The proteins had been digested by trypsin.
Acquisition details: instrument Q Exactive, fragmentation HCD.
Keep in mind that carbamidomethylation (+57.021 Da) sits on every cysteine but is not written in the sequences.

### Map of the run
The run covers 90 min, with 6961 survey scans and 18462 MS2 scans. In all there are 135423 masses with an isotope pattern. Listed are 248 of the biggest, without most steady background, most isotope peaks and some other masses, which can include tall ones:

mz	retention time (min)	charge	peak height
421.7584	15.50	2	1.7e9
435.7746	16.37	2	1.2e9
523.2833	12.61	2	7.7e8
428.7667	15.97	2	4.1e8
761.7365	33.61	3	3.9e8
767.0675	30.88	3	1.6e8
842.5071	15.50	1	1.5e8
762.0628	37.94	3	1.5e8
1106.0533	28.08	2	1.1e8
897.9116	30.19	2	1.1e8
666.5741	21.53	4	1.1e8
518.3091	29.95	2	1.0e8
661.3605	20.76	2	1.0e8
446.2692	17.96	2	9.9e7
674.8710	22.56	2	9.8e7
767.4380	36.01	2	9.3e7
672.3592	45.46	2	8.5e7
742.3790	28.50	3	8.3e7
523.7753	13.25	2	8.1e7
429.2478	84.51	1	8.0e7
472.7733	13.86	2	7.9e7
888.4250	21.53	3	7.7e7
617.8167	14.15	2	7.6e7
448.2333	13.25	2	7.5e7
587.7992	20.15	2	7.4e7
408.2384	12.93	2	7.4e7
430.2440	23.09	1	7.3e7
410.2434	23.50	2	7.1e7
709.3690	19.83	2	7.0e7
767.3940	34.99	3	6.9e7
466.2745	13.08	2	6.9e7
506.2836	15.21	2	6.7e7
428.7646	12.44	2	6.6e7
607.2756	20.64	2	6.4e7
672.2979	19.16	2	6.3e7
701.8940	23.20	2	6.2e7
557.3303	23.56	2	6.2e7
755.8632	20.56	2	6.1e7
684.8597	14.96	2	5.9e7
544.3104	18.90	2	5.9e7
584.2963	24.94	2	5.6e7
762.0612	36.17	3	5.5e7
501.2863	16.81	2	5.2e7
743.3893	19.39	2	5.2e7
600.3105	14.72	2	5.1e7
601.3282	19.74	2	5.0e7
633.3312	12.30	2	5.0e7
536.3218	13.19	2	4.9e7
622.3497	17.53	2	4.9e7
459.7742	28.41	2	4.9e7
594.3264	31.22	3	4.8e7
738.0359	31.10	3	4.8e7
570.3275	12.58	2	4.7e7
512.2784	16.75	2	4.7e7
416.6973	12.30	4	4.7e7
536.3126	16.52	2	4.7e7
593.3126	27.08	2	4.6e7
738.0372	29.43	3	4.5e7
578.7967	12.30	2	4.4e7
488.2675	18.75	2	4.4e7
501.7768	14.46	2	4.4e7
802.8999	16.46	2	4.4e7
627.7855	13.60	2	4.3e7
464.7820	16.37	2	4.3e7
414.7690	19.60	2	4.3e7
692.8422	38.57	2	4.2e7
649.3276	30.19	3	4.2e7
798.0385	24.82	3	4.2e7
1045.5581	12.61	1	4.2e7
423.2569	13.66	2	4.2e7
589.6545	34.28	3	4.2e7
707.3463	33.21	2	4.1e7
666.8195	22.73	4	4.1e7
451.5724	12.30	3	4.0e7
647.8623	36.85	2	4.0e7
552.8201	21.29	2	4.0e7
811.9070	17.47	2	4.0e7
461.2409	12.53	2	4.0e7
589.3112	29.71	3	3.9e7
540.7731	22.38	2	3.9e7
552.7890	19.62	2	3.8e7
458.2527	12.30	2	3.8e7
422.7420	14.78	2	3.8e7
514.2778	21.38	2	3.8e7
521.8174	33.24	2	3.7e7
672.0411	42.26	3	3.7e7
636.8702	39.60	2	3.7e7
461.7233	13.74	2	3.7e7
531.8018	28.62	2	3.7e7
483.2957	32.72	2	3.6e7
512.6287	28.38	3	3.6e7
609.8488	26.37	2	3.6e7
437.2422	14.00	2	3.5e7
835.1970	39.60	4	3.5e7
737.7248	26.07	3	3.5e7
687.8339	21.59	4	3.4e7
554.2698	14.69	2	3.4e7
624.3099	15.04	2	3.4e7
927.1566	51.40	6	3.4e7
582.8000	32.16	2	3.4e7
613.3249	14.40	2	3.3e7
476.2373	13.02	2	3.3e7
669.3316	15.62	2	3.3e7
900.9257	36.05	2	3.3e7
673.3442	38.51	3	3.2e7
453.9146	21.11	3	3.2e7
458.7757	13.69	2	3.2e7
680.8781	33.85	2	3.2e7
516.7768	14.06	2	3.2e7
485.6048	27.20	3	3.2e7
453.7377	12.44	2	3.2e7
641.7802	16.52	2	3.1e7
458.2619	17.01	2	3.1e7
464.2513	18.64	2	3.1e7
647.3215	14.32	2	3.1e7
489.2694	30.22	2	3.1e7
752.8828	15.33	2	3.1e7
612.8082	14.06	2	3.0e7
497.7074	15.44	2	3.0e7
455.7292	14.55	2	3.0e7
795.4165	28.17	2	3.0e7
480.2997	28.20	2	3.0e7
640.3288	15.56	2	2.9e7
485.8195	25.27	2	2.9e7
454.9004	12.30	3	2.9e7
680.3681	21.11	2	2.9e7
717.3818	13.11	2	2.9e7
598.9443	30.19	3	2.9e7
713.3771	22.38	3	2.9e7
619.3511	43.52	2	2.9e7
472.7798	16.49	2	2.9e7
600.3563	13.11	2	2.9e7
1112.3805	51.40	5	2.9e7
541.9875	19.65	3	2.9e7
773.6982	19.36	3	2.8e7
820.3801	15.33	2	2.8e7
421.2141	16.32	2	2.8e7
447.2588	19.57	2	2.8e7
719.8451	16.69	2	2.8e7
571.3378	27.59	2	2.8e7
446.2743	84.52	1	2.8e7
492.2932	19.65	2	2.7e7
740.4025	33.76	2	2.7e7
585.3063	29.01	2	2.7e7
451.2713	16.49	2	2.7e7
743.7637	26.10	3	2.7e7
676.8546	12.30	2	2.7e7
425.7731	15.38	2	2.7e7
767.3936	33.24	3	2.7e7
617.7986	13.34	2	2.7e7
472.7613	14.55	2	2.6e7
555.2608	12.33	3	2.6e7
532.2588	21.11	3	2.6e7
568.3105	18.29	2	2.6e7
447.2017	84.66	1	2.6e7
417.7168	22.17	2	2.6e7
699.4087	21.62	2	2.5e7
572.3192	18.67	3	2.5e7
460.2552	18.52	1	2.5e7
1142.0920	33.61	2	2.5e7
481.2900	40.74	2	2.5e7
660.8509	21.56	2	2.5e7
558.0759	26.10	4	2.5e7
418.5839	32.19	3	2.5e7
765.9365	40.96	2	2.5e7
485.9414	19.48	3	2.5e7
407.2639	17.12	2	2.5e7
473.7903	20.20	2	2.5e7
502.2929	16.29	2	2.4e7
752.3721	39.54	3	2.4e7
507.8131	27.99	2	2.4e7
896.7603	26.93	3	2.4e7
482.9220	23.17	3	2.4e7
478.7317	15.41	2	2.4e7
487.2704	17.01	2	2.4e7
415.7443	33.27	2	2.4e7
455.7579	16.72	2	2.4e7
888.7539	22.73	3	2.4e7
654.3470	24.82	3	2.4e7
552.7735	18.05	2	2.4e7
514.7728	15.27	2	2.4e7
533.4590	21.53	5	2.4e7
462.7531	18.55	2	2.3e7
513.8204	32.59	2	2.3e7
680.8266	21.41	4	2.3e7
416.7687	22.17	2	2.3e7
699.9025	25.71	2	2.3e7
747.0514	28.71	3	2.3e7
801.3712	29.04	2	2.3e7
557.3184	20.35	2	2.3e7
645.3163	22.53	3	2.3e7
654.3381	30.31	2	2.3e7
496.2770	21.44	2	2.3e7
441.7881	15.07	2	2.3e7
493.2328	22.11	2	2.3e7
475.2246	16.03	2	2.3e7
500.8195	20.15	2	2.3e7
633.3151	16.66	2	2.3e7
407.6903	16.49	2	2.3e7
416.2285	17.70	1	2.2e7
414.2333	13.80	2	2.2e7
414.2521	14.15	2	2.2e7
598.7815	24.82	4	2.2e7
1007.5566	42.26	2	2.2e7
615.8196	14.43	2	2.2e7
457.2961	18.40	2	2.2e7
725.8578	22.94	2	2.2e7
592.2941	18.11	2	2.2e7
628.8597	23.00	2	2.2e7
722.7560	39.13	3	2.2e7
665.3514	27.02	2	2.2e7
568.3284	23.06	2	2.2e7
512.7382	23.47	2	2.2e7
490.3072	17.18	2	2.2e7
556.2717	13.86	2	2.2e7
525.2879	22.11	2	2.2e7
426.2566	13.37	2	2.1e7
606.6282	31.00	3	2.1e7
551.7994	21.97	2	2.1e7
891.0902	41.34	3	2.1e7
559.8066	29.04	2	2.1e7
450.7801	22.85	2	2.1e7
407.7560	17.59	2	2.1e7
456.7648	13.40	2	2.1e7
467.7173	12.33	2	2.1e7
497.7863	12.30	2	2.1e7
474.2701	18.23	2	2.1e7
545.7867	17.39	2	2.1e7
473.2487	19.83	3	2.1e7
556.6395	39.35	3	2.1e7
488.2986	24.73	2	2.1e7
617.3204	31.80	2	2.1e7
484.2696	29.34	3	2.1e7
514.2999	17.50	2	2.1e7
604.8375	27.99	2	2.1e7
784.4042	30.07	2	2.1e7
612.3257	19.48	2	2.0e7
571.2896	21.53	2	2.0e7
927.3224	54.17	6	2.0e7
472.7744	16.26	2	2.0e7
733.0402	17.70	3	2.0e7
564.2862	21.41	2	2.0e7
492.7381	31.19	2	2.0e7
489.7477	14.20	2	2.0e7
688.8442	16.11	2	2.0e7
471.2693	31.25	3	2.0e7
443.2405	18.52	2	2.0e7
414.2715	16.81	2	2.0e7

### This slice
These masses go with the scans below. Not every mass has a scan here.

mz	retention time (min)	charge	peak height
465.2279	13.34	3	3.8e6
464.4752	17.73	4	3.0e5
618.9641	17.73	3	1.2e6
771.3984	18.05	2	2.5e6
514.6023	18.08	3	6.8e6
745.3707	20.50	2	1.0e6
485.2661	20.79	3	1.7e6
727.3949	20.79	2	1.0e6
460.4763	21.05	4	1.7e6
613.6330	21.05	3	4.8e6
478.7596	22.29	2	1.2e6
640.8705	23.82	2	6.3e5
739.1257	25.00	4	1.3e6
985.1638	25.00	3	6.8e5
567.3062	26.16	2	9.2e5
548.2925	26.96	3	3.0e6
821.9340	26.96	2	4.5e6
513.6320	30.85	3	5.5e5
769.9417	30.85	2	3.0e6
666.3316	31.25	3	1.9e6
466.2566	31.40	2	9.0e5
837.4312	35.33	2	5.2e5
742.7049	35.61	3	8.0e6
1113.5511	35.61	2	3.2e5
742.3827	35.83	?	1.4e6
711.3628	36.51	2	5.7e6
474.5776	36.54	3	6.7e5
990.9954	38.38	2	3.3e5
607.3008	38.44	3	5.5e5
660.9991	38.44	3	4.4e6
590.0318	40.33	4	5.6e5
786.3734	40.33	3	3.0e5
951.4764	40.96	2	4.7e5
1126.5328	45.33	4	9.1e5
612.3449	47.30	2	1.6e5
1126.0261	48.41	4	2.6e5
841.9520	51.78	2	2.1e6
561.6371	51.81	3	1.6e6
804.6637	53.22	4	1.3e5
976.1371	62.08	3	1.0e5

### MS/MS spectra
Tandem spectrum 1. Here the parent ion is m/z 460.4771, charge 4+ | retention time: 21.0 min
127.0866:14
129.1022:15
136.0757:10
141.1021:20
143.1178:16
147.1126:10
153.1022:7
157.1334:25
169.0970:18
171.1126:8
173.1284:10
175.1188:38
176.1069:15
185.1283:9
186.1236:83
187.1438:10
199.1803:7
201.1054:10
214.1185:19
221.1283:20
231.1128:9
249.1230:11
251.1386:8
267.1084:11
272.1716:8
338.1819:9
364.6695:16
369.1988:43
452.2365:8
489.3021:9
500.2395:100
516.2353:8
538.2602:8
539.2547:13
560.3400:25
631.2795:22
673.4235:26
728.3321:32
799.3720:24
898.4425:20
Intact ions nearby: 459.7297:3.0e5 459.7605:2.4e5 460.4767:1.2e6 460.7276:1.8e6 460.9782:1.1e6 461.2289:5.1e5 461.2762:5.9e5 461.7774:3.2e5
Ion assignments: internal-VA-CO = 143.1178, internal-VA = 171.1126, y1 = 175.1188, a2 = 186.1236, b2 = 214.1185, internal-HE = 267.1084, internal-SLH = 338.1819, y6 2+ = 364.6695, y3 = 369.1988, y4 = 500.2395, y5 = 631.2795, y6 = 728.3321
Likeliest peptide: NVVASLHEFNPMMGHR (highly likely)

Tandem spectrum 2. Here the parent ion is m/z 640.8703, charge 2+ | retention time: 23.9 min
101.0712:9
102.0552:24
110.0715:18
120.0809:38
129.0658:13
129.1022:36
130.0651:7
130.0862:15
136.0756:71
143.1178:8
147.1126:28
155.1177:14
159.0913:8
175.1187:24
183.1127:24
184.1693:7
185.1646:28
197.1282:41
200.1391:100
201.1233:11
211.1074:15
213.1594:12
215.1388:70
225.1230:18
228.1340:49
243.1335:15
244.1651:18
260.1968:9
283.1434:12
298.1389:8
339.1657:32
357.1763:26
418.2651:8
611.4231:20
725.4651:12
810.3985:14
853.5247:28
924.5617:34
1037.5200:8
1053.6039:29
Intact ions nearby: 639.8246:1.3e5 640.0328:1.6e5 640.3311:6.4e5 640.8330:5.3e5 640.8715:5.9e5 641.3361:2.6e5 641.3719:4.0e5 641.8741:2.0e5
Ion assignments: imm. E = 102.0552, y1 = 175.1187, a2 = 200.1391, b2-NH3 = 211.1074, b2 = 228.1340, b3-H2O = 339.1657, b3 = 357.1763, y5 = 611.4231, y6 = 725.4651, y8 = 853.5247, y9 = 924.5617, y10 = 1053.6039
Likeliest peptide: NLEAGANPIILR (almost certain)

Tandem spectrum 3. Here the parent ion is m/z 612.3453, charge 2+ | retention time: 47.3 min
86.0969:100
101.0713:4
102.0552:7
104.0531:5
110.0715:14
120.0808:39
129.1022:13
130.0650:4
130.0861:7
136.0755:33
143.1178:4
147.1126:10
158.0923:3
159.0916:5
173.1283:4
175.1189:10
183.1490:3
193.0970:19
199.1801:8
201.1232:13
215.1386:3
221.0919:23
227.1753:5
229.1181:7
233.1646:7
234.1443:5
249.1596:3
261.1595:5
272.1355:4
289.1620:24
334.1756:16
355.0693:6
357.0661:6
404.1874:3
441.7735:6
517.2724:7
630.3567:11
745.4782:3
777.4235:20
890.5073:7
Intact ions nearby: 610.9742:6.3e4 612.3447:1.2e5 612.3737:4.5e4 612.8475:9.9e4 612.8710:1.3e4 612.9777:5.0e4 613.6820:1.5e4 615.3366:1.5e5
Ion assignments: imm. L/I = 86.0969, imm. F = 120.0808, imm. Y = 136.0755, y1-NH3 = 158.0923, y1 = 175.1189, a2 = 193.0970, internal-LL-CO = 199.1801, internal-LD-CO = 201.1232, b2 = 221.0919, internal-LL = 227.1753, internal-LD = 229.1181, internal-LF-CO = 233.1646, internal-LF = 261.1595, y2-NH3 = 272.1355, y2 = 289.1620, b3 = 334.1756, y3 = 404.1874, y4 = 517.2724, y5 = 630.3567, y6 = 777.4235, y7 = 890.5073
Likeliest peptide: GYLLFILDNR (almost certain)

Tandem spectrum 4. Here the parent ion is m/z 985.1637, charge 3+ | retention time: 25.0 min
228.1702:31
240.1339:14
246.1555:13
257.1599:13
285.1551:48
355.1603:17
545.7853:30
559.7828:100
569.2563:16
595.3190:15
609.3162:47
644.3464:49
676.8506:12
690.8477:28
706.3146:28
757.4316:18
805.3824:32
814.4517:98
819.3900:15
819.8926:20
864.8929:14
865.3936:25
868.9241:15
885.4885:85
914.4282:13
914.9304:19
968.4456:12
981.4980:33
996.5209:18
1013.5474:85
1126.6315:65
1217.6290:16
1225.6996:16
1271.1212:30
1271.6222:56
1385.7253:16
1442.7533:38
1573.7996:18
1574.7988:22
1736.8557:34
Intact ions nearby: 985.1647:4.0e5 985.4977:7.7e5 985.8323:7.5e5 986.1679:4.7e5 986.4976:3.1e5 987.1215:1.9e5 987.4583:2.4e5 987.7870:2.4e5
Ion assignments: internal-VK = 228.1702, y2 = 246.1555, a3 = 257.1599, b3 = 285.1551, internal-PEQ = 355.1603, b10 2+ = 559.7828, internal-PEQVD = 569.2563, b11 2+ = 609.3162, y6 = 644.3464, b12 2+ = 690.8477, internal-PEQVDH = 706.3146, y7 = 757.4316, y8 = 814.4517, b15 2+ = 864.8929, b15 2+ 13C = 865.3936, y16 2+ = 868.9241, y9 = 885.4885, b16 2+ = 914.4282, b16 2+ 13C = 914.9304, b9 = 981.4980, y10-NH3 = 996.5209, y10 = 1013.5474, y11 = 1126.6315, b11 = 1217.6290, y12 = 1225.6996, y23 2+ = 1271.1212, y23 2+ 13C = 1271.6222, y13 = 1385.7253, y14 = 1442.7533, y15 = 1573.7996, y15 13C = 1574.7988, y16 = 1736.8557
Likeliest peptide: ANVKPEQVDHVYMGCVIQAGLGQNVAR (almost certain)

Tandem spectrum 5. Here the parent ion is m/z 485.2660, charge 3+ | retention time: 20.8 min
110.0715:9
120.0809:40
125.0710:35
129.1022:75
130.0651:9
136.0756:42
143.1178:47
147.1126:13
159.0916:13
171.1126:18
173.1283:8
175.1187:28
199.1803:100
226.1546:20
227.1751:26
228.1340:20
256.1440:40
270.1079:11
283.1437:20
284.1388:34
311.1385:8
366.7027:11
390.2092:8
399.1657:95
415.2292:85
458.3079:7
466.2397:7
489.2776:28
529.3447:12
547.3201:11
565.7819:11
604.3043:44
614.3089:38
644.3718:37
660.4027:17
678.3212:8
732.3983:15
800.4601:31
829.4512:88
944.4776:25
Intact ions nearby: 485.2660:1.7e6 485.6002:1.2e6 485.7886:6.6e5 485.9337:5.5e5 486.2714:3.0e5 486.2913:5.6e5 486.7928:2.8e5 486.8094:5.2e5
Ion assignments: imm. W = 159.0916, y1 = 175.1187, a2 = 199.1803, internal-PK = 226.1546, b2 = 227.1751, internal-PW-CO = 256.1440, internal-PW = 284.1388, y6 2+ = 366.7027, y3 = 390.2092, internal-PWD = 399.1657, y7 2+ = 415.2292, y4 = 489.2776, y9 2+ = 565.7819, y5 = 604.3043, y10 2+ = 614.3089, y6 = 732.3983, y7 = 829.4512, y8 = 944.4776
Likeliest peptide: ILPWDPKDVNTR (almost certain)

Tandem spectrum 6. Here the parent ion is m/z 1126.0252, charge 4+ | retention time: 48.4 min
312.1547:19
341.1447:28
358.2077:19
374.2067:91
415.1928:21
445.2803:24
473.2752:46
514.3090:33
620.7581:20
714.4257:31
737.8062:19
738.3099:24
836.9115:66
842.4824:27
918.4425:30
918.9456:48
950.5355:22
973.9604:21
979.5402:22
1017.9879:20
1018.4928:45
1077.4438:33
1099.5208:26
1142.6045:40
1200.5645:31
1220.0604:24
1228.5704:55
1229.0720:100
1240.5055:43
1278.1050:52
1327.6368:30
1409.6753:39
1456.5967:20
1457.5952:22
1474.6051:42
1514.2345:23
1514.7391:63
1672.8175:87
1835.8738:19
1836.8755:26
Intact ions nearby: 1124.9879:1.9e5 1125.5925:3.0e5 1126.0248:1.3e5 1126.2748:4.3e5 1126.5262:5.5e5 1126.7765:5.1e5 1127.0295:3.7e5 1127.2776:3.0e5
Ion assignments: y3 = 358.2077, internal-PLY = 374.2067, b4 = 415.1928, internal-PLYV = 473.2752, y4 = 514.3090, y6 = 714.4257, y14 2+ = 836.9115, y7 = 842.4824, y15 2+ = 918.4425, y15 2+ 13C = 918.9456, y16-NH3 2+ = 973.9604, y8 = 979.5402, y17 2+ = 1017.9879, y17 2+ 13C = 1018.4928, b10 = 1077.4438, y18 2+ = 1099.5208, y9 = 1142.6045, y21-NH3 2+ = 1220.0604, y21 2+ = 1228.5704, y21 2+ 13C = 1229.0720, b11 = 1240.5055, y22 2+ = 1278.1050, y23 2+ = 1327.6368, b13-H2O = 1456.5967, b13-NH3 = 1457.5952, b13 = 1474.6051, y26 2+ = 1514.2345, y26 2+ 13C = 1514.7391, y14 = 1672.8175, y15 = 1835.8738, y15 13C = 1836.8755
Likeliest peptide: TGQQN(+0.98)GIDDFYYAPLYVVGNSYAQYPFGNDYHQTVRPNK (more likely than not)

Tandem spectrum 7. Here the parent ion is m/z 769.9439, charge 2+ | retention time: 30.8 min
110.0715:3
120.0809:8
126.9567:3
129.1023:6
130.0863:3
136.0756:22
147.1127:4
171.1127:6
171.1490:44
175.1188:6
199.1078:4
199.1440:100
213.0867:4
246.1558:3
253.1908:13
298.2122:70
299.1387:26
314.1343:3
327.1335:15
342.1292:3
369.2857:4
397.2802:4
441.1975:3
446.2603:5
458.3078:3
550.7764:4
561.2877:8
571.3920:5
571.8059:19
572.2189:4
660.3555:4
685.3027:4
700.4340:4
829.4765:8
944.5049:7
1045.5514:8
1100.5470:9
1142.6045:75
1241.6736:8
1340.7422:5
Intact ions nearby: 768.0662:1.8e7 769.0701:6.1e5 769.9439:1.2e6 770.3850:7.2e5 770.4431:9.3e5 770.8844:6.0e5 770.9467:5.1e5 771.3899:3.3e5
Ion assignments: internal-PT-CO = 171.1127, a2 = 171.1490, y1 = 175.1188, internal-PT = 199.1078, b2 = 199.1440, y2 = 246.1558, b3 = 298.2122, internal-PTD = 314.1343, a4 = 369.2857, b4 = 397.2802, y4 = 458.3078, y5 = 571.3920, y10 2+ = 571.8059, internal-PTDEE = 572.2189, internal-PTDEEI = 685.3027, y6 = 700.4340, y7 = 829.4765, y8 = 944.5049, y9 = 1045.5514, y10 = 1142.6045, y11 = 1241.6736, y12 = 1340.7422
Likeliest peptide: VVVVPTDEEIVIAR (almost certain)

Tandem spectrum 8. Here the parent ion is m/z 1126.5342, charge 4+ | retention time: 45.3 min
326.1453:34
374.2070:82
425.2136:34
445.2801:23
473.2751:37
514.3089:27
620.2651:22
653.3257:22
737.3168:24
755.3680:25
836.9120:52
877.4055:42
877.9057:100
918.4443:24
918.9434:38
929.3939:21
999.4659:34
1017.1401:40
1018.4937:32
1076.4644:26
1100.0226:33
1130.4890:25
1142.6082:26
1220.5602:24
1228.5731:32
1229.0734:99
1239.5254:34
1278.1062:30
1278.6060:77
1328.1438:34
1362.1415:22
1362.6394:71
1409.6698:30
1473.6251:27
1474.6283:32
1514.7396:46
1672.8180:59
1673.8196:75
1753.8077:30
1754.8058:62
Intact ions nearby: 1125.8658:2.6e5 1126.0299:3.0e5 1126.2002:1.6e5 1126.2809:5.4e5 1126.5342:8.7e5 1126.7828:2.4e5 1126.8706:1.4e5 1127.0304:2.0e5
Ion assignments: internal-PLY = 374.2070, internal-PLYV = 473.2751, y4 = 514.3089, y14 2+ = 836.9120, y15 2+ = 918.4443, y15 2+ 13C = 918.9434, b9 = 929.3939, y17 2+ = 1018.4937, b10 = 1076.4644, y18 2+ = 1100.0226, y9 = 1142.6082, y21-NH3 2+ = 1220.5602, y21 2+ = 1229.0734, b11 = 1239.5254, y22 2+ = 1278.6060, y23 2+ = 1328.1438, y24 2+ = 1409.6698, b13 = 1473.6251, b13 13C = 1474.6283, y26 2+ = 1514.7396, y14 = 1672.8180, y14 13C = 1673.8196
Likeliest peptide: TGQQNGIDDFYYAPLYVVGNSYAQ(+0.98)YPFGNDYHQTVRPNK as its M+2 isotope (more likely than not) or TGQQNGIDDFYYAPLYVVGN(+0.98)SYAQYPFGNDYHQTVRPNK as its M+2 isotope (less likely)

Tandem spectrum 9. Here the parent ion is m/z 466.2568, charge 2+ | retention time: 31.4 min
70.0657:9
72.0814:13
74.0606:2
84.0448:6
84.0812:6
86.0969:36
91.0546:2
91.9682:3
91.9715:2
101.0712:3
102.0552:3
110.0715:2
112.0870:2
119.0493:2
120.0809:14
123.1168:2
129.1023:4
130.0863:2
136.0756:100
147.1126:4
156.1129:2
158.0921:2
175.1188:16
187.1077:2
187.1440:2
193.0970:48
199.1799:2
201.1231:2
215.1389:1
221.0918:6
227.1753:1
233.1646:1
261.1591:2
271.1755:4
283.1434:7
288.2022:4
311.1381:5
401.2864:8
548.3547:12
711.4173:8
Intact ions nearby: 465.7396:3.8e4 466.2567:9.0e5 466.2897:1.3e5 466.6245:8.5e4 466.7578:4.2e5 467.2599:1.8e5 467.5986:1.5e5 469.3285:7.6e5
Ion assignments: imm. L/I = 86.0969, imm. R-NH3 = 112.0870, imm. F = 120.0809, imm. Y = 136.0756, y1-NH3 = 158.0921, y1 = 175.1188, a2 = 193.0970, internal-LL-CO = 199.1799, b2 = 221.0918, internal-LL = 227.1753, internal-FL-CO = 233.1646, internal-FL = 261.1591, y2-NH3 = 271.1755, internal-YF-CO = 283.1434, y2 = 288.2022, internal-YF = 311.1381, y3 = 401.2864, y4 = 548.3547, y5 = 711.4173
Likeliest peptide: GYYFLLR (almost certain)

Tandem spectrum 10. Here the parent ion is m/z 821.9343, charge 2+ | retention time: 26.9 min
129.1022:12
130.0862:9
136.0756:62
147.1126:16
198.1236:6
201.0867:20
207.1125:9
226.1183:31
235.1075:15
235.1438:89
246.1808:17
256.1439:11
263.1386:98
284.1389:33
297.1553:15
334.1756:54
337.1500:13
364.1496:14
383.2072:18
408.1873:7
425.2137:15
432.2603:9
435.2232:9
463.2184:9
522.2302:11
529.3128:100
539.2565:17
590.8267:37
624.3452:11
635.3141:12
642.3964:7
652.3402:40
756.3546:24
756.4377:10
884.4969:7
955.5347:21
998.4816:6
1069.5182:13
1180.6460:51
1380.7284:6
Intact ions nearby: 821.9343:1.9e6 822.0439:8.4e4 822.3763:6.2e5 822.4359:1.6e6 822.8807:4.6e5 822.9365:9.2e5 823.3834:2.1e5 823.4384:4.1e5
Ion assignments: y1-H2O = 129.1022, y1-NH3 = 130.0862, imm. Y = 136.0756, y1 = 147.1126, internal-PQ-CO = 198.1236, internal-AE = 201.0867, internal-YA-CO = 207.1125, internal-PQ = 226.1183, internal-YA = 235.1075, a2 = 235.1438, y2 = 246.1808, internal-PW-CO = 256.1439, b2 = 263.1386, internal-PW = 284.1389, internal-PQA = 297.1553, b3 = 334.1756, internal-YAE = 364.1496, internal-PWV = 383.2072, internal-PQAQ = 425.2137, y3 = 432.2603, a4 = 435.2232, b4 = 463.2184, y4 = 529.3128, internal-PQAQN = 539.2565, y10 2+ = 590.8267, y5 = 642.3964, internal-PQAQNI = 652.3402, y6 = 756.4377, y7 = 884.4969, y8 = 955.5347, y10 = 1180.6460, y12 = 1380.7284
Likeliest peptide: VYAEPQAQNIPWVK (almost certain)

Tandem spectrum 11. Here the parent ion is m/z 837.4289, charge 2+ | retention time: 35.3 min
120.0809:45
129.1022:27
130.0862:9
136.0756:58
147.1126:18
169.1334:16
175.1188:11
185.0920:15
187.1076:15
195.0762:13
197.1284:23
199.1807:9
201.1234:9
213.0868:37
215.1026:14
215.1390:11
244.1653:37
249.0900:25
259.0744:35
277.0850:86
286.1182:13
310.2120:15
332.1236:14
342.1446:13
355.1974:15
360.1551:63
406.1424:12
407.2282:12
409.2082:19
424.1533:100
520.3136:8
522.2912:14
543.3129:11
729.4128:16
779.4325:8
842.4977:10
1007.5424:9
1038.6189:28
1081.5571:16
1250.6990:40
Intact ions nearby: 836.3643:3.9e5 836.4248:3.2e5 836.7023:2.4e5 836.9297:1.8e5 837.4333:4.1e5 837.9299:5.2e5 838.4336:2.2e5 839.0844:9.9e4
Ion assignments: imm. F = 120.0809, y1-H2O = 129.1022, y1-NH3 = 130.0862, y1 = 147.1126, internal-PV-CO = 169.1334, internal-SV = 187.1076, internal-PV = 197.1284, internal-IS = 201.1234, b2-CH4SO = 213.0868, y2 = 244.1653, a2 = 249.0900, b2-H2O = 259.0744, b2 = 277.0850, internal-PVI = 310.2120, y3-H2O = 355.1974, b3-CH4SO = 360.1551, b3-H2O = 406.1424, internal-PDPV = 409.2082, b3 = 424.1533, internal-PDPVI = 522.2912, y5 = 543.3129, y7 = 729.4128, y8 = 842.4977, y10 = 1038.6189, y12 = 1250.6990
Likeliest peptide: M(+15.99)EFPDPVISVAVEPK (almost certain)

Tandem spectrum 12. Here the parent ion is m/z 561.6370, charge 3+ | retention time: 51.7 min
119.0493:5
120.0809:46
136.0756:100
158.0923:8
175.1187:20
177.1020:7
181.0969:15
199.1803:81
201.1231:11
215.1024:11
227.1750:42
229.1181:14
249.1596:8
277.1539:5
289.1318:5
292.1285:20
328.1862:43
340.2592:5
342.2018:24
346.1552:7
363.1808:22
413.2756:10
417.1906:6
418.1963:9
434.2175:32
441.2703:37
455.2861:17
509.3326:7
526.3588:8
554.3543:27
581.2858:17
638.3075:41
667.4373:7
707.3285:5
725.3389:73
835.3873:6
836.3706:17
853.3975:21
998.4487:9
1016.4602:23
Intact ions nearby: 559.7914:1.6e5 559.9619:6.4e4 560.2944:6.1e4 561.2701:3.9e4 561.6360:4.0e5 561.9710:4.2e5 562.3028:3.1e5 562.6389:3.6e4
Ion assignments: imm. F = 120.0809, imm. Y = 136.0756, y1-NH3 = 158.0923, y1 = 175.1187, a2 = 199.1803, internal-DL-CO = 201.1231, internal-VD = 215.1024, b2 = 227.1750, internal-DL = 229.1181, internal-IY-CO = 249.1596, internal-IY = 277.1539, y2-NH3 = 289.1318, internal-YQ = 292.1285, internal-IVD = 328.1862, internal-DLI = 342.2018, y3-NH3 = 346.1552, y3 = 363.1808, a4 = 413.2756, y4-NH3 = 417.1906, y8-H2O 2+ = 418.1963, y4 = 434.2175, b4 = 441.2703, a5 = 526.3588, b5 = 554.3543, y5 = 581.2858, y6 = 638.3075, b6 = 667.4373, y7-H2O = 707.3285, y7 = 725.3389, y8-H2O = 835.3873, y8-NH3 = 836.3706, y8 = 853.3975, y9-H2O = 998.4487, y9 = 1016.4602
Likeliest peptide: LIVDLIYQSGFAGMR (almost certain)

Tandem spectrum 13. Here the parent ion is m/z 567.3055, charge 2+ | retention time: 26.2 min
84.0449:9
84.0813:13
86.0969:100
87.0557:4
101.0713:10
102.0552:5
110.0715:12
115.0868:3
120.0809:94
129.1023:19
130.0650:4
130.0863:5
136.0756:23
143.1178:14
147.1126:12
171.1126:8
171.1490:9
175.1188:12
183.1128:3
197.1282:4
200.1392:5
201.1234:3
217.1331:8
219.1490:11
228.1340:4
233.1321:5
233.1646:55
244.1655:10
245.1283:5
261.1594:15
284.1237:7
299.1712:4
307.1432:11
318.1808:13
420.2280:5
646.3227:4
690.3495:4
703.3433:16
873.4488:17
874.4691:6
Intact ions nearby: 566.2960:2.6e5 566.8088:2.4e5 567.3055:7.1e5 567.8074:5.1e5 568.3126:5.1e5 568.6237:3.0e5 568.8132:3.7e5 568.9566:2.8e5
Ion assignments: imm. E-H2O = 84.0449, imm. K-NH3 = 84.0813, imm. L/I = 86.0969, imm. E = 102.0552, imm. F = 120.0809, y1-H2O = 129.1023, y1-NH3 = 130.0863, internal-IG-CO = 143.1178, y1 = 147.1126, internal-IG = 171.1126, internal-GIG = 228.1340, a2 = 233.1646, b2 = 261.1594, internal-GPE = 284.1237, y2 = 307.1432, b3 = 318.1808, y3 = 420.2280, y5 = 646.3227, y6 = 703.3433, y8 = 873.4488
Likeliest peptide: FIGIGPELCK (highly likely)

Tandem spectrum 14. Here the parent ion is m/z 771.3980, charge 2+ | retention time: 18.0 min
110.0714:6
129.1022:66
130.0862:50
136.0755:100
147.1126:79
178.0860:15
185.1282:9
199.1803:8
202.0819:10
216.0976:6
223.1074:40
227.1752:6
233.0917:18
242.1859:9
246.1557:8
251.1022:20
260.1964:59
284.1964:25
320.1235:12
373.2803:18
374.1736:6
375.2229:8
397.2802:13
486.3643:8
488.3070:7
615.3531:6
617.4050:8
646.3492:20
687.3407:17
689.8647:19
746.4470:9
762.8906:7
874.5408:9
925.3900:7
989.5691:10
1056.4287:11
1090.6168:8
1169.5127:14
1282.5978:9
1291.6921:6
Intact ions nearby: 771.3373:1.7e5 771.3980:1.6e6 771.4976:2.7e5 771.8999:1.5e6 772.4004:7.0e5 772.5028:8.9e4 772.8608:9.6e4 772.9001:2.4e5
Ion assignments: y1-H2O = 129.1022, y1-NH3 = 130.0862, imm. Y = 136.0755, y1 = 147.1126, internal-LL-CO = 199.1803, internal-SN = 202.0819, internal-NT = 216.0976, a2 = 223.1074, internal-LL = 227.1752, b2-H2O = 233.0917, y2-H2O = 242.1859, b2 = 251.1022, y2 = 260.1964, b3-H2O = 320.1235, y3 = 373.2803, internal-EML = 374.1736, y4 = 486.3643, y5 = 617.4050, y11 2+ = 646.3492, y12 2+ = 689.8647, y6 = 746.4470, prec-NH3 2+ = 762.8906, y7 = 874.5408, b8 = 925.3900, y8 = 989.5691, b9 = 1056.4287, y9 = 1090.6168, b10 = 1169.5127, b11 = 1282.5978, y11 = 1291.6921
Likeliest peptide: YSSNTDKEMLLLK (almost certain)

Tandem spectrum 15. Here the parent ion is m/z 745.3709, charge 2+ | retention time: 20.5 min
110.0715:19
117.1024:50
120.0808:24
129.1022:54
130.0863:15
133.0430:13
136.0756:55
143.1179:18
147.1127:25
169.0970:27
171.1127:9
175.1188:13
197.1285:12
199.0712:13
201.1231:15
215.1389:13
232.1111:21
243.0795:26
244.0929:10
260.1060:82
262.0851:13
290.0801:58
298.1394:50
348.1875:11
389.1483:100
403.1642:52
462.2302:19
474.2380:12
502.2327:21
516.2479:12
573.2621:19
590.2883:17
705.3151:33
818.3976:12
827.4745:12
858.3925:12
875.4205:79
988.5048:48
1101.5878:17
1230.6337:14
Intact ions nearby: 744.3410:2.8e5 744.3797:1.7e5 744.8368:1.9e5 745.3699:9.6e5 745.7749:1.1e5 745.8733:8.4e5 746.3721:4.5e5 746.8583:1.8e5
Ion assignments: y1-H2O = 129.1022, y1-NH3 = 130.0863, imm. C(cam) = 133.0430, internal-LG-CO = 143.1179, y1 = 147.1127, internal-LG = 171.1127, a2 = 232.1111, internal-DQ = 244.0929, b2 = 260.1060, internal-CE-CO = 262.0851, internal-CE = 290.0801, y3 = 348.1875, b3 = 389.1483, internal-CEI = 403.1642, y4 = 462.2302, a4 = 474.2380, b4 = 502.2327, internal-CEIL = 516.2479, y5-NH3 = 573.2621, y5 = 590.2883, y6 = 705.3151, y7 = 818.3976, y8-NH3 = 858.3925, y8 = 875.4205, y9 = 988.5048, y10 = 1101.5878, y11 = 1230.6337
Likeliest peptide: VCEILGLDQNNSK (almost certain)

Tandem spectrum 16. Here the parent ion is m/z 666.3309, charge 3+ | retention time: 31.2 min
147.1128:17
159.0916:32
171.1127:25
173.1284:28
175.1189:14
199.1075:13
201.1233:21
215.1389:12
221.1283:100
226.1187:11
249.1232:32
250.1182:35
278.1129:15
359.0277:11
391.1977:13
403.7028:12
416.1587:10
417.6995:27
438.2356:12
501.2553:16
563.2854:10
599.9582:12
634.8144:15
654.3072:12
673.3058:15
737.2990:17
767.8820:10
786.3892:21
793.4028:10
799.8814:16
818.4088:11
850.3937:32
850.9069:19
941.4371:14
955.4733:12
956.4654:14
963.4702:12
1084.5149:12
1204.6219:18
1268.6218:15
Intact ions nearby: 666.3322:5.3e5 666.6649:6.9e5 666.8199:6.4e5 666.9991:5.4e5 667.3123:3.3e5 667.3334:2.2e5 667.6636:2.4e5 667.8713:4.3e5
Ion assignments: imm. W = 159.0916, a2 = 173.1284, y1 = 175.1189, b2 = 201.1233, internal-PTGC = 416.1587, b5-H2O = 438.2356, y4-CH4SO = 501.2553, y11 2+ = 634.8144, y6-CH4SO = 673.3058, y6 = 737.2990, y14-CH4SO 2+ = 767.8820, y7-CH4SO = 786.3892, y14 2+ = 799.8814, y7 = 850.3937, y8 = 963.4702, y11-CH4SO = 1204.6219, y11 = 1268.6218
Likeliest peptide: ISPTGCLPAHLLGDM(+15.99)WGR (highly likely)

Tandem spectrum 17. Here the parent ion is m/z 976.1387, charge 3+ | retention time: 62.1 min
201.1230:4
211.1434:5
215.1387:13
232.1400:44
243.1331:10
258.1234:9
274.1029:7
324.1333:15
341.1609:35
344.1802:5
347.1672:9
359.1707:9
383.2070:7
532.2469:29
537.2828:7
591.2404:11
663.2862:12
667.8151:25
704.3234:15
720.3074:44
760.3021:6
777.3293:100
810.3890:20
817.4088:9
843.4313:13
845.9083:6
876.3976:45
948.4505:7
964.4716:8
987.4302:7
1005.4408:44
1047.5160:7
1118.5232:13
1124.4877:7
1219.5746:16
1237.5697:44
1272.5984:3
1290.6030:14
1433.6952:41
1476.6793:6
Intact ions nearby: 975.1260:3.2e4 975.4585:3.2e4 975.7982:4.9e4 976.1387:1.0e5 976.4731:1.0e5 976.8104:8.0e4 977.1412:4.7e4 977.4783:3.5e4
Ion assignments: b2 = 211.1434, y2 = 232.1400, internal-TGD = 274.1029, internal-WAT-H2O = 341.1609, internal-TLE = 344.1802, y3 = 347.1672, internal-WAT = 359.1707, internal-PVW = 383.2070, y5 = 532.2469, internal-PSYNE = 591.2404, y6 = 663.2862, b6 = 704.3234, y7 = 720.3074, b7 = 817.4088, b8 = 964.4716, b9-H2O = 1047.5160, b11 = 1237.5697, b13 = 1433.6952
Likeliest peptide: IPSYNELFTGDPVWATLEVAGMGQDGR as its M+3 isotope (highly likely)

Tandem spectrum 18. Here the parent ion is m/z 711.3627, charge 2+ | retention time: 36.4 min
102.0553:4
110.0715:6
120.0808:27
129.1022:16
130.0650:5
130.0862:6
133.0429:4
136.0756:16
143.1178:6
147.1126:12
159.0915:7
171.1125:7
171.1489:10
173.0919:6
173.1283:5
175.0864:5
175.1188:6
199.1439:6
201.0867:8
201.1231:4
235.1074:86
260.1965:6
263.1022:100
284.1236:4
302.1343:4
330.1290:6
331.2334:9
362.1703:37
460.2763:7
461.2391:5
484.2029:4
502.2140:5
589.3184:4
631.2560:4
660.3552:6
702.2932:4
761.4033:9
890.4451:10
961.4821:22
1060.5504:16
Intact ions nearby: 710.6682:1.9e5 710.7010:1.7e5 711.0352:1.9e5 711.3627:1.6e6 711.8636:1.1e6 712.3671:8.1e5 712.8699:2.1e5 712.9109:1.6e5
Ion assignments: imm. E = 102.0553, imm. F = 120.0808, y1-H2O = 129.1022, y1-NH3 = 130.0862, internal-VA-CO = 143.1178, y1 = 147.1126, internal-VA = 171.1125, internal-VV-CO = 171.1489, internal-TA = 173.0919, internal-VV = 199.1439, internal-AE = 201.0867, a2 = 235.1074, y2 = 260.1965, b2 = 263.1022, internal-AET-H2O = 284.1236, internal-AET = 302.1343, internal-AEE = 330.1290, y3 = 331.2334, b3 = 362.1703, y4 = 460.2763, b4 = 461.2391, y5 = 589.3184, y6 = 660.3552, y7 = 761.4033, y8 = 890.4451, y9 = 961.4821, y10 = 1060.5504
Likeliest peptide: DFVVAETAEEALK (almost certain)

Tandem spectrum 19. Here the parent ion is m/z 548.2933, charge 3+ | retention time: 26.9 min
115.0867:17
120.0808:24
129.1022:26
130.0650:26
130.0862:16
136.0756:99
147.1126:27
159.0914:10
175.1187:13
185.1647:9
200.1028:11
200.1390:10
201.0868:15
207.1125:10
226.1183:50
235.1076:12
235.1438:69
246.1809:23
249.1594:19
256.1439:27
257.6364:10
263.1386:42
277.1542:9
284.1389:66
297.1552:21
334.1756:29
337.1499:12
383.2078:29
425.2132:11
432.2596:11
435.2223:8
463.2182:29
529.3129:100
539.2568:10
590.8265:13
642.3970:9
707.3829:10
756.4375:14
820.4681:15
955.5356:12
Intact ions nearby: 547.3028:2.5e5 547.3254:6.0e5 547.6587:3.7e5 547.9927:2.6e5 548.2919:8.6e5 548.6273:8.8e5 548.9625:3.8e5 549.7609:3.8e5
The same neutral mass as scan 10, in a different charge state and at about the same time. The peaks in common include scan 10's y1, y2, y3, y4, y5, y6, y8 and y10 2+.
Ion assignments: y1-H2O = 129.1022, y1-NH3 = 130.0862, imm. Y = 136.0756, y1 = 147.1126, imm. W = 159.0914, internal-QA = 200.1028, internal-AE = 201.0868, internal-YA-CO = 207.1125, internal-PQ = 226.1183, internal-YA = 235.1076, a2 = 235.1438, y2 = 246.1809, internal-PW-CO = 256.1439, b2 = 263.1386, internal-PW = 284.1389, internal-PQA = 297.1552, b3 = 334.1756, internal-PWV = 383.2078, internal-PQAQ = 425.2132, y3 = 432.2596, a4 = 435.2223, b4 = 463.2182, y4 = 529.3129, internal-PQAQN = 539.2568, y10 2+ = 590.8265, y5 = 642.3970, y6 = 756.4375, y8 = 955.5356
Likeliest peptide: VYAEPQAQNIPWVK (almost certain)

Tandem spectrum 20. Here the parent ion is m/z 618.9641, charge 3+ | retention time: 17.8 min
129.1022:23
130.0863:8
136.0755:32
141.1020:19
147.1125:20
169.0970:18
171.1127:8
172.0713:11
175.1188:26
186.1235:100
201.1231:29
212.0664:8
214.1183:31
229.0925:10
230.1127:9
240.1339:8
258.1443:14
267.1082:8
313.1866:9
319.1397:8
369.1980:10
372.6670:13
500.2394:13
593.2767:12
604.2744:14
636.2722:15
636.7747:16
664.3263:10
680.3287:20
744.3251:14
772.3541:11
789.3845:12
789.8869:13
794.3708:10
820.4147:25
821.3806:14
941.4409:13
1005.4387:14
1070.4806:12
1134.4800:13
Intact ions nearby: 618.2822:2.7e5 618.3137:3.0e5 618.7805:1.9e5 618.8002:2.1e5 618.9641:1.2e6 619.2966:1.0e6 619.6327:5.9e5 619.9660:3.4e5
Relative to scan 1, this peptide measures about 15.99 Da heavier. The peaks in common include scan 1's b2, y1, y3 and y4. Moved by the same mass, divided by the ion's charge: that scan's y6 to 744.3251, y6 2+ to 372.6670.
Ion assignments: internal-VA = 171.1127, y1 = 175.1188, a2 = 186.1235, internal-SL = 201.1231, b2 = 214.1183, internal-VAS-H2O = 240.1339, internal-VAS = 258.1443, internal-HE = 267.1082, b3 = 313.1866, y3 = 369.1980, y6 2+ = 372.6670, y4 = 500.2394, y10-CH4SO 2+ = 604.2744, y10 2+ = 636.2722, y10 2+ 13C = 636.7747, y6-CH4SO = 680.3287, y6 = 744.3251, b14 2+ = 772.3541, y14-CH4SO 2+ = 789.3845, y14-CH4SO 2+ 13C = 789.8869, y7-CH4SO = 794.3708, y14 2+ = 821.3806, y8-CH4SO = 941.4409, y8 = 1005.4387, y9-CH4SO = 1070.4806, y9 = 1134.4800
Likeliest peptide: NVVASLHEFNPM(+15.99)MGHR (highly likely) or NVVASLHEFNPMM(+15.99)GHR (less likely)
Positional isomers that this scan does not fully resolve.

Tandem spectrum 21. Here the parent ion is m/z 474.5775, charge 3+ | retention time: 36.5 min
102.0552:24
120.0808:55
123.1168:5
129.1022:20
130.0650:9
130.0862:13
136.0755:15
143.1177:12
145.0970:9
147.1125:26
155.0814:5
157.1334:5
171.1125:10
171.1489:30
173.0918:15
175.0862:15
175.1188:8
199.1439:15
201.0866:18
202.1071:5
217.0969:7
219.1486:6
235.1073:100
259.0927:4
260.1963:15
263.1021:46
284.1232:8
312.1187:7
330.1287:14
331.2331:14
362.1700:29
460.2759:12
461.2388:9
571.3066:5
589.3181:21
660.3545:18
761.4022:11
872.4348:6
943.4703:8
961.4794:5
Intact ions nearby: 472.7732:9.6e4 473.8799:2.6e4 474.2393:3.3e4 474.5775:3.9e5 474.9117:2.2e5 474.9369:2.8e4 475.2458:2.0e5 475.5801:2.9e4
The same neutral mass as scan 18, in a different charge state and at about the same time. Recurring here: scan 18's y1, y2, y3, y4, y5, y6, y7 and y9.
Ion assignments: imm. E = 102.0552, imm. F = 120.0808, y1-H2O = 129.1022, y1-NH3 = 130.0862, internal-VA-CO = 143.1177, internal-TA-CO = 145.0970, y1 = 147.1125, internal-TA-H2O = 155.0814, internal-VA = 171.1125, internal-VV-CO = 171.1489, internal-TA = 173.0918, internal-VV = 199.1439, internal-AE = 201.0866, a2 = 235.1073, internal-EE = 259.0927, y2 = 260.1963, b2 = 263.1021, internal-AEE-H2O = 312.1187, internal-AEE = 330.1287, y3 = 331.2331, b3 = 362.1700, y4 = 460.2759, b4 = 461.2388, y5-H2O = 571.3066, y5 = 589.3181, y6 = 660.3545, y7 = 761.4022, y8-H2O = 872.4348, y9-H2O = 943.4703, y9 = 961.4794
Likeliest peptide: DFVVAETAEEALK (almost certain)

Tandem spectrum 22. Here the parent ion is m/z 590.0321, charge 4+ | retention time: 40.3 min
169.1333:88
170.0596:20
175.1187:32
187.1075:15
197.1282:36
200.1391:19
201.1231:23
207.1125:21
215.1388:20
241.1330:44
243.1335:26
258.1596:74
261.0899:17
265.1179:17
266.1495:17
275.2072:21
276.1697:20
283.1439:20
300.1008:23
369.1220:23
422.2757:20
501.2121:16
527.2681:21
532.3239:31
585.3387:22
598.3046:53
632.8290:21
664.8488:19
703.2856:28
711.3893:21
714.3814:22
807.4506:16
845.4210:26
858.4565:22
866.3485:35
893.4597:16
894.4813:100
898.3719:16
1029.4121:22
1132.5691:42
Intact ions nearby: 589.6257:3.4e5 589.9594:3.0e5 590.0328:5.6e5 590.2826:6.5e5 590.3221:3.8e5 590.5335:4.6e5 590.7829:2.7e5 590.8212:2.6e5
Ion assignments: y2 = 275.2072, y3 = 422.2757, y4 = 585.3387, y11 2+ = 664.8488, b6 = 703.2856, y5 = 714.3814, y6 = 845.4210, b7 = 866.3485, b8 = 1029.4121, y9 = 1132.5691
Likeliest peptide: MGYHVDYYPVSSLMEYFKK (almost certain)
Probable second peptide in the scan: EGMSVLEYFIASHGAR, charge 3, m/z 589.62; its peaks: y1 = 175.1187, y5 = 527.2681, y6 = 598.3046, y7 = 711.3893, y8 = 858.4565

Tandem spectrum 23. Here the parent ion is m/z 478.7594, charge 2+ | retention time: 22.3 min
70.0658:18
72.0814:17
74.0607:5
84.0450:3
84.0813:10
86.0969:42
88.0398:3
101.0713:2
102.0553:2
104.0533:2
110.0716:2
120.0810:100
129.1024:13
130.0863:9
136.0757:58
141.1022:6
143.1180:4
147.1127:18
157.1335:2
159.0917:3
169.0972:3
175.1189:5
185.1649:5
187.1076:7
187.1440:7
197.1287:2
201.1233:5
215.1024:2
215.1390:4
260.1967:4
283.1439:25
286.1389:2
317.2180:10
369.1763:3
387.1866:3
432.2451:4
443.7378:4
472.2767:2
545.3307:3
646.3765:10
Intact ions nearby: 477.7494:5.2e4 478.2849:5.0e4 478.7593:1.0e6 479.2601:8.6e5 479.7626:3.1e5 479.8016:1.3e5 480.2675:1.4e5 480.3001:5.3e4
Ion assignments: imm. T = 74.0607, imm. K-NH3 = 84.0813, imm. L/I = 86.0969, imm. D = 88.0398, imm. F = 120.0810, y1-H2O = 129.1024, y1-NH3 = 130.0863, imm. Y = 136.0757, y1 = 147.1127, internal-TI-CO = 187.1440, internal-TI-H2O = 197.1287, internal-TI = 215.1390, y2 = 260.1967, a2 = 283.1439, internal-IDG = 286.1389, y3 = 317.2180, internal-TIDG = 387.1866, y4 = 432.2451, y5 = 545.3307, y6 = 646.3765
Likeliest peptide: FYTIDGIK (almost certain)

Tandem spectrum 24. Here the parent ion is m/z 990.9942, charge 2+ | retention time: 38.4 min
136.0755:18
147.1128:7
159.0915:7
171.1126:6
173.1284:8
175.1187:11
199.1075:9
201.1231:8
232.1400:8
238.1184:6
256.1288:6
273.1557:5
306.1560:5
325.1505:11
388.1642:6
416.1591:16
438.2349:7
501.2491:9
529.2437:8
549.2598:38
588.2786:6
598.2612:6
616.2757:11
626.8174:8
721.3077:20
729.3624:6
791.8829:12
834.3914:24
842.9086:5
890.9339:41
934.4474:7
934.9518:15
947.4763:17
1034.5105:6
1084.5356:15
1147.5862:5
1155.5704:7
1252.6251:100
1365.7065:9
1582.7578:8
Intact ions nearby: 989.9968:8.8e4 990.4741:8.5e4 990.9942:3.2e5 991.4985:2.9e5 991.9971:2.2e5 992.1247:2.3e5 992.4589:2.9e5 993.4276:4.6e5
Against scan 16, this peptide measures about 16.00 Da lighter. Recurring here: that scan's b2 and y1. Moved by the same mass, divided by the ion's charge: that scan's y6 to 721.3077, y7 to 834.3914, y8 to 947.4763, y11 to 1252.6251, y11 2+ to 626.8174.
Ion assignments: imm. W = 159.0915, internal-LG = 171.1126, a2 = 173.1284, y1 = 175.1187, internal-PT = 199.1075, b2 = 201.1231, y2 = 232.1400, internal-PTG-H2O = 238.1184, internal-PTG = 256.1288, internal-PAH = 306.1560, internal-PTGC = 416.1591, b5-H2O = 438.2349, internal-PTGCL = 529.2437, y4 = 549.2598, a6 = 588.2786, b6-H2O = 598.2612, b6 = 616.2757, y11 2+ = 626.8174, y6 = 721.3077, b7 = 729.3624, y14 2+ = 791.8829, y7 = 834.3914, y16 2+ = 890.9339, y17 2+ = 934.4474, y17 2+ 13C = 934.9518, y8 = 947.4763, b10 = 1034.5105, y9 = 1084.5356, b11 = 1147.5862, y10 = 1155.5704, y11 = 1252.6251, y12 = 1365.7065, y14 = 1582.7578
Likeliest peptide: ISPTGCLPAHLLGDMWGR (almost certain)

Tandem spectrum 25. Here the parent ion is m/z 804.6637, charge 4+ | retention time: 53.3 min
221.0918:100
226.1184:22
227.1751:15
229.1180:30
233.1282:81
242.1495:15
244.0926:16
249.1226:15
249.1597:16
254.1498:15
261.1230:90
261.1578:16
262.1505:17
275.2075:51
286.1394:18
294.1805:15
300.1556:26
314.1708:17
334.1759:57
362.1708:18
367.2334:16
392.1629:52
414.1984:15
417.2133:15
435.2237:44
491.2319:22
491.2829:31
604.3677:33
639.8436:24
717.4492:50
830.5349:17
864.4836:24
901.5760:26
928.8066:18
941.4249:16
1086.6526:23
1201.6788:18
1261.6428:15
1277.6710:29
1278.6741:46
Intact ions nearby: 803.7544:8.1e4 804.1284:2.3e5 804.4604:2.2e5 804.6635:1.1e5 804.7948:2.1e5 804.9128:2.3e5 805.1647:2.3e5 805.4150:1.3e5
Ion assignments: b2 = 221.0918, y2 = 275.2075, internal-VAD = 286.1394, internal-ADL = 300.1556, b3 = 334.1759, internal-TPY = 362.1708, internal-PYM = 392.1629, internal-LDNA = 414.1984, b4-H2O = 417.2133, b4 = 435.2237, internal-PYMV = 491.2319, y4 = 491.2829, y5 = 604.3677, y6 = 717.4492, y7 = 830.5349, y8 = 901.5760, y10 = 1086.6526, y11 = 1201.6788
Likeliest peptide: GYLTPYMVTDTDKMVADLDNAAILITDKK (highly likely)

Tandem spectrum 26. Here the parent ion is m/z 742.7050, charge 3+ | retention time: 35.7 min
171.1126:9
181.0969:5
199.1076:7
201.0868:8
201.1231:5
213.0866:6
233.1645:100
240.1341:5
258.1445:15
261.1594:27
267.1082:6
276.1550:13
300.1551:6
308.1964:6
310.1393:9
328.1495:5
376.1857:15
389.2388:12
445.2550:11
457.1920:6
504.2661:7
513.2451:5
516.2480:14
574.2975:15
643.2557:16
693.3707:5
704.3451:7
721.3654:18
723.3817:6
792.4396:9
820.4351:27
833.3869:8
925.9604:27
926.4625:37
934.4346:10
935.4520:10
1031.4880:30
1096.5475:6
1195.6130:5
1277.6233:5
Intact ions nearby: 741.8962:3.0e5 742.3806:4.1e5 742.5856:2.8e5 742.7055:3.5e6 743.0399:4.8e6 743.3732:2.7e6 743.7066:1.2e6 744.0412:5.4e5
Ion assignments: internal-PT-CO = 171.1126, internal-PT-H2O = 181.0969, internal-PT = 199.1076, internal-EA = 201.0868, internal-DP = 213.0866, a2 = 233.1645, y2-H2O = 258.1445, b2 = 261.1594, internal-HE = 267.1082, y2 = 276.1550, internal-ADI = 300.1551, internal-PPL = 308.1964, internal-DPP = 310.1393, internal-PTE = 328.1495, b3 = 376.1857, y3 = 389.2388, internal-PPLH = 445.2550, internal-PTEE = 457.1920, y4 = 504.2661, internal-HEFV = 513.2451, y9 2+ = 516.2480, internal-PPLHE = 574.2975, internal-PTEEAD = 643.2557, y6 = 704.3451, internal-PPLHEF = 721.3654, internal-PLHEFV = 723.3817, a7 = 792.4396, b7 = 820.4351, y7 = 833.3869, y16 2+ = 925.9604, y16 2+ 13C = 926.4625, y8 = 934.4346, y9 = 1031.4880, b9 = 1096.5475, b10 = 1195.6130, y11 = 1277.6233
Likeliest peptide: FLDPPLHEFVPTEEADIEK (almost certain)

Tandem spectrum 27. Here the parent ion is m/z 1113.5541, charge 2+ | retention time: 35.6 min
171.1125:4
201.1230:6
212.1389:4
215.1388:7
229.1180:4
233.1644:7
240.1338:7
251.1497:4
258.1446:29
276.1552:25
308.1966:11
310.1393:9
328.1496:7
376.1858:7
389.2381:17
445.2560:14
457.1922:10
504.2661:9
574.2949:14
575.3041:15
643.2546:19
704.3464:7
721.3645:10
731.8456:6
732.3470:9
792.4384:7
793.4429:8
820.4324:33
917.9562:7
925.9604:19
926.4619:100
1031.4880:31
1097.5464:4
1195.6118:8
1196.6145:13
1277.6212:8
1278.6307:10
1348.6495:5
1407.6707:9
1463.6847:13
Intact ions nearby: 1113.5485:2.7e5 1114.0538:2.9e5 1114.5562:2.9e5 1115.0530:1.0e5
The same neutral mass as scan 26, in a different charge state and at about the same time. Recurring here: that scan's b10, y2, y3, y4, y6, y9, y11 and y16 2+.
Ion assignments: internal-LD-CO = 201.1230, internal-LD = 229.1180, a2 = 233.1644, internal-LH = 251.1497, y2-H2O = 258.1446, y2 = 276.1552, internal-PPL = 308.1966, internal-DPP = 310.1393, internal-PTE = 328.1496, b3 = 376.1858, y3 = 389.2381, internal-PPLH = 445.2560, internal-PTEE = 457.1922, y4 = 504.2661, internal-PPLHE = 574.2949, y5 = 575.3041, internal-PTEEAD = 643.2546, y6 = 704.3464, internal-PPLHEF = 721.3645, a7 = 792.4384, b7 = 820.4324, y16 2+ = 925.9604, y9 = 1031.4880, b10 = 1195.6118, y11 = 1277.6212, y11 13C = 1278.6307
Likeliest peptide: FLDPPLHEFVPTEEADIEK (almost certain)

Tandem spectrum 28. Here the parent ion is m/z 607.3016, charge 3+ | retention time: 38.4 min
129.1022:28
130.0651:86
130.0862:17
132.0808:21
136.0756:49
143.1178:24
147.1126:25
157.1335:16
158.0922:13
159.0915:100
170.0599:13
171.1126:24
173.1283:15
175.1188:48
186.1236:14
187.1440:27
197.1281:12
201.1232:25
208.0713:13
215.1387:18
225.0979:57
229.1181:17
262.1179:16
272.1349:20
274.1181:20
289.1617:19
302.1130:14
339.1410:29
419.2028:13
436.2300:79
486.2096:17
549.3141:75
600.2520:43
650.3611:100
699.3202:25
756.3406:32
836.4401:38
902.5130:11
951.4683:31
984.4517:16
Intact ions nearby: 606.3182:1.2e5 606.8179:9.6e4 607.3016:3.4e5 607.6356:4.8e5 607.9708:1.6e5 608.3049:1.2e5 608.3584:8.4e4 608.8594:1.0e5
Ion assignments: internal-GL-CO = 143.1178, y1-NH3 = 158.0922, imm. W = 159.0915, internal-GL = 171.1126, y1 = 175.1188, internal-TL-CO = 187.1440, internal-TL-H2O = 197.1281, internal-LD-CO = 201.1232, internal-TL = 215.1387, b2 = 225.0979, internal-LD = 229.1181, internal-NF = 262.1179, y2-NH3 = 272.1349, internal-DW-CO = 274.1181, y2 = 289.1617, internal-DW = 302.1130, b3 = 339.1410, y3-NH3 = 419.2028, y3 = 436.2300, b4 = 486.2096, y4 = 549.3141, b5 = 600.2520, y5 = 650.3611, b6 = 699.3202, b7 = 756.3406, y6 = 836.4401, y7 = 951.4683, b9 = 984.4517
Likeliest peptide: SHNFNVGLDWTLFNR (almost certain)

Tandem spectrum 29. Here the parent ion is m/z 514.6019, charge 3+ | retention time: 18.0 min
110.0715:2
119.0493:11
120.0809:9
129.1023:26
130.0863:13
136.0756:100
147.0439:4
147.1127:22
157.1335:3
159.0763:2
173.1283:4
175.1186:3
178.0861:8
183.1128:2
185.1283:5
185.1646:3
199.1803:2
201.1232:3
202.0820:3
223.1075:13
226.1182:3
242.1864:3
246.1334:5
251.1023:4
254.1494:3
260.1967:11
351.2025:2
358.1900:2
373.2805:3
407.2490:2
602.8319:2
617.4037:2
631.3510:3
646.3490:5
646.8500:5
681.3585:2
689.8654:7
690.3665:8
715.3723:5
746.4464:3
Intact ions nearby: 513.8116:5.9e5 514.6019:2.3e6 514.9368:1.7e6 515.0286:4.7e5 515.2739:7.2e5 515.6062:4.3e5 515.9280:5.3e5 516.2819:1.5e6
The same neutral mass as scan 14, in a different charge state and at about the same time. Shared peaks include that scan's b2, y1, y2, y3, y5, y6, y11 2+ and y12 2+.
Ion assignments: y1-H2O = 129.1023, y1-NH3 = 130.0863, imm. Y = 136.0756, y1 = 147.1127, internal-SN = 202.0820, a2 = 223.1075, y2-H2O = 242.1864, b2 = 251.1023, y2 = 260.1967, y3 = 373.2805, y10 2+ = 602.8319, y5 = 617.4037, y11 2+ = 646.3490, y11 2+ 13C = 646.8500, y12-NH3 2+ = 681.3585, y12 2+ = 689.8654, y12 2+ 13C = 690.3665, y6 = 746.4464
Likeliest peptide: YSSNTDKEMLLLK (almost certain)

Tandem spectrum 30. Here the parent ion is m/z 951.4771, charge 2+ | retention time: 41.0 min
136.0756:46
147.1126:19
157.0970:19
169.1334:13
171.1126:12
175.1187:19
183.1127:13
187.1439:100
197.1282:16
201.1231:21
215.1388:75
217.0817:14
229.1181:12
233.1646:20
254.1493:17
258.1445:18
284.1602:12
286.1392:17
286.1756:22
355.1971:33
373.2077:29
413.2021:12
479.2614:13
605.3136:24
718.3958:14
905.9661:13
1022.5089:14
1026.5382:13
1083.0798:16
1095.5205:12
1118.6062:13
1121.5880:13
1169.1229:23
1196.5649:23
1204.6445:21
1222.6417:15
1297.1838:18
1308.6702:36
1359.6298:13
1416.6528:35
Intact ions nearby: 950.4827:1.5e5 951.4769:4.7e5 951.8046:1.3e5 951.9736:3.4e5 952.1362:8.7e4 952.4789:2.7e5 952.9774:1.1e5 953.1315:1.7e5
Ion assignments: imm. Y = 136.0756, y1 = 147.1126, internal-LG = 171.1126, internal-SL-H2O = 183.1127, a2 = 187.1439, b2-H2O = 197.1282, internal-SL = 201.1231, b2 = 215.1388, internal-TD = 217.0817, internal-DI = 229.1181, y2-H2O = 258.1445, b3 = 286.1756, b4-H2O = 355.1971, b4 = 373.2077, y5 = 605.3136, y6 = 718.3958, y9 = 1095.5205, y10 = 1196.5649, y11 = 1359.6298, y12 = 1416.6528
Likeliest peptide: TIASLGYTDFDITEVEK (almost certain)

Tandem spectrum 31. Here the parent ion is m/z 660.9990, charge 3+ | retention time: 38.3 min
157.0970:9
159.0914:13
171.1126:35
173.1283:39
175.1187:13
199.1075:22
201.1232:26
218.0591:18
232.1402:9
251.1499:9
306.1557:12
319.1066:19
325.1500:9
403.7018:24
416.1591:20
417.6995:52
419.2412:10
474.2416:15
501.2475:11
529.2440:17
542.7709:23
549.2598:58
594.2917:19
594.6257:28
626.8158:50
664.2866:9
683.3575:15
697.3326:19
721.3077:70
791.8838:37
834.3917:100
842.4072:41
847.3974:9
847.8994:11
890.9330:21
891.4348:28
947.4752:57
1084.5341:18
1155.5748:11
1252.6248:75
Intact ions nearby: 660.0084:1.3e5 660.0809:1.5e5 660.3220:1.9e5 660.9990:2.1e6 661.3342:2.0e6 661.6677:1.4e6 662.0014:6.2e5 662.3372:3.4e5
Same neutral mass as scan 24, at another charge and at about the same time. The peaks in common include scan 24's y7, y8, y9, y10, y11, y11 2+, y14 2+ and y16 2+.
Ion assignments: imm. W = 159.0914, internal-LG = 171.1126, a2 = 173.1283, y1 = 175.1187, internal-PT = 199.1075, b2 = 201.1232, internal-GC = 218.0591, y2 = 232.1402, internal-HL = 251.1499, internal-PAH = 306.1557, internal-TGC = 319.1066, internal-PTGC = 416.1591, y7 2+ = 417.6995, internal-LPAH = 419.2412, y8 2+ = 474.2416, internal-PTGCL = 529.2440, y9 2+ = 542.7709, y4 = 549.2598, y16 3+ = 594.2917, y16 3+ 13C = 594.6257, y11 2+ = 626.8158, y5 = 664.2866, y12 2+ = 683.3575, y6 = 721.3077, y14 2+ = 791.8838, y7 = 834.3917, y15 2+ = 842.4072, y16 2+ = 890.9330, y16 2+ 13C = 891.4348, y8 = 947.4752, y9 = 1084.5341, y10 = 1155.5748, y11 = 1252.6248
Likeliest peptide: ISPTGCLPAHLLGDMWGR (almost certain)

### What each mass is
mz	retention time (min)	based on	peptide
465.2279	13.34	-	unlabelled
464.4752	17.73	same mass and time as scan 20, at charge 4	NVVASLHEFNPM(+15.99)MGHR (site uncertain)
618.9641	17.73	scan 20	NVVASLHEFNPM(+15.99)MGHR (site uncertain)
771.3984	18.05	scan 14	YSSNTDKEMLLLK
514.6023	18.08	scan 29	YSSNTDKEMLLLK
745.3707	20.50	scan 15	VCEILGLDQNNSK
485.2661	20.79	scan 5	ILPWDPKDVNTR
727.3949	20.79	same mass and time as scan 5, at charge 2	ILPWDPKDVNTR
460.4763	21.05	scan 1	NVVASLHEFNPMMGHR
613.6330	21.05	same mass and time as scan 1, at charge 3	NVVASLHEFNPMMGHR
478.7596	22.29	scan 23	FYTIDGIK
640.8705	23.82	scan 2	NLEAGANPIILR
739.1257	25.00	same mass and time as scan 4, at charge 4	ANVKPEQVDHVYMGCVIQAGLGQNVAR
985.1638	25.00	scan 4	ANVKPEQVDHVYMGCVIQAGLGQNVAR
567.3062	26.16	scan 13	FIGIGPELCK
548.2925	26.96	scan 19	VYAEPQAQNIPWVK
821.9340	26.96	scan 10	VYAEPQAQNIPWVK
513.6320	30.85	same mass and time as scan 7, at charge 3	VVVVPTDEEIVIAR
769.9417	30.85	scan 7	VVVVPTDEEIVIAR
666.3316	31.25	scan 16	ISPTGCLPAHLLGDM(+15.99)WGR
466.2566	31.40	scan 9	GYYFLLR
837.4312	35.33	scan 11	M(+15.99)EFPDPVISVAVEPK
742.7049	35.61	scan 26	FLDPPLHEFVPTEEADIEK
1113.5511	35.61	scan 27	FLDPPLHEFVPTEEADIEK
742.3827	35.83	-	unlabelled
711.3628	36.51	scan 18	DFVVAETAEEALK
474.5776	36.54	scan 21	DFVVAETAEEALK
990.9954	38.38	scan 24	ISPTGCLPAHLLGDMWGR
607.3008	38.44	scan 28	SHNFNVGLDWTLFNR
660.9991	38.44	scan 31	ISPTGCLPAHLLGDMWGR
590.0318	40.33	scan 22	MGYHVDYYPVSSLMEYFKK
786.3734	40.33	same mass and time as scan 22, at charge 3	MGYHVDYYPVSSLMEYFKK
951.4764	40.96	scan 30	TIASLGYTDFDITEVEK
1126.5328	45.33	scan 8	TGQQNGIDDFYYAPLYVVGNSYAQ(+0.98)YPFGNDYHQTVRPNK as its M+2 isotope (uncertain)
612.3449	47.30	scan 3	GYLLFILDNR
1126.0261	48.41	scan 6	TGQQN(+0.98)GIDDFYYAPLYVVGNSYAQYPFGNDYHQTVRPNK (uncertain)
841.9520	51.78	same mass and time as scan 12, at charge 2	LIVDLIYQSGFAGMR
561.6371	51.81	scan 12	LIVDLIYQSGFAGMR
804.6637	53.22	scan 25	GYLTPYMVTDTDKMVADLDNAAILITDKK
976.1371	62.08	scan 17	IPSYNELFTGDPVWATLEVAGMGQDGR as its M+3 isotope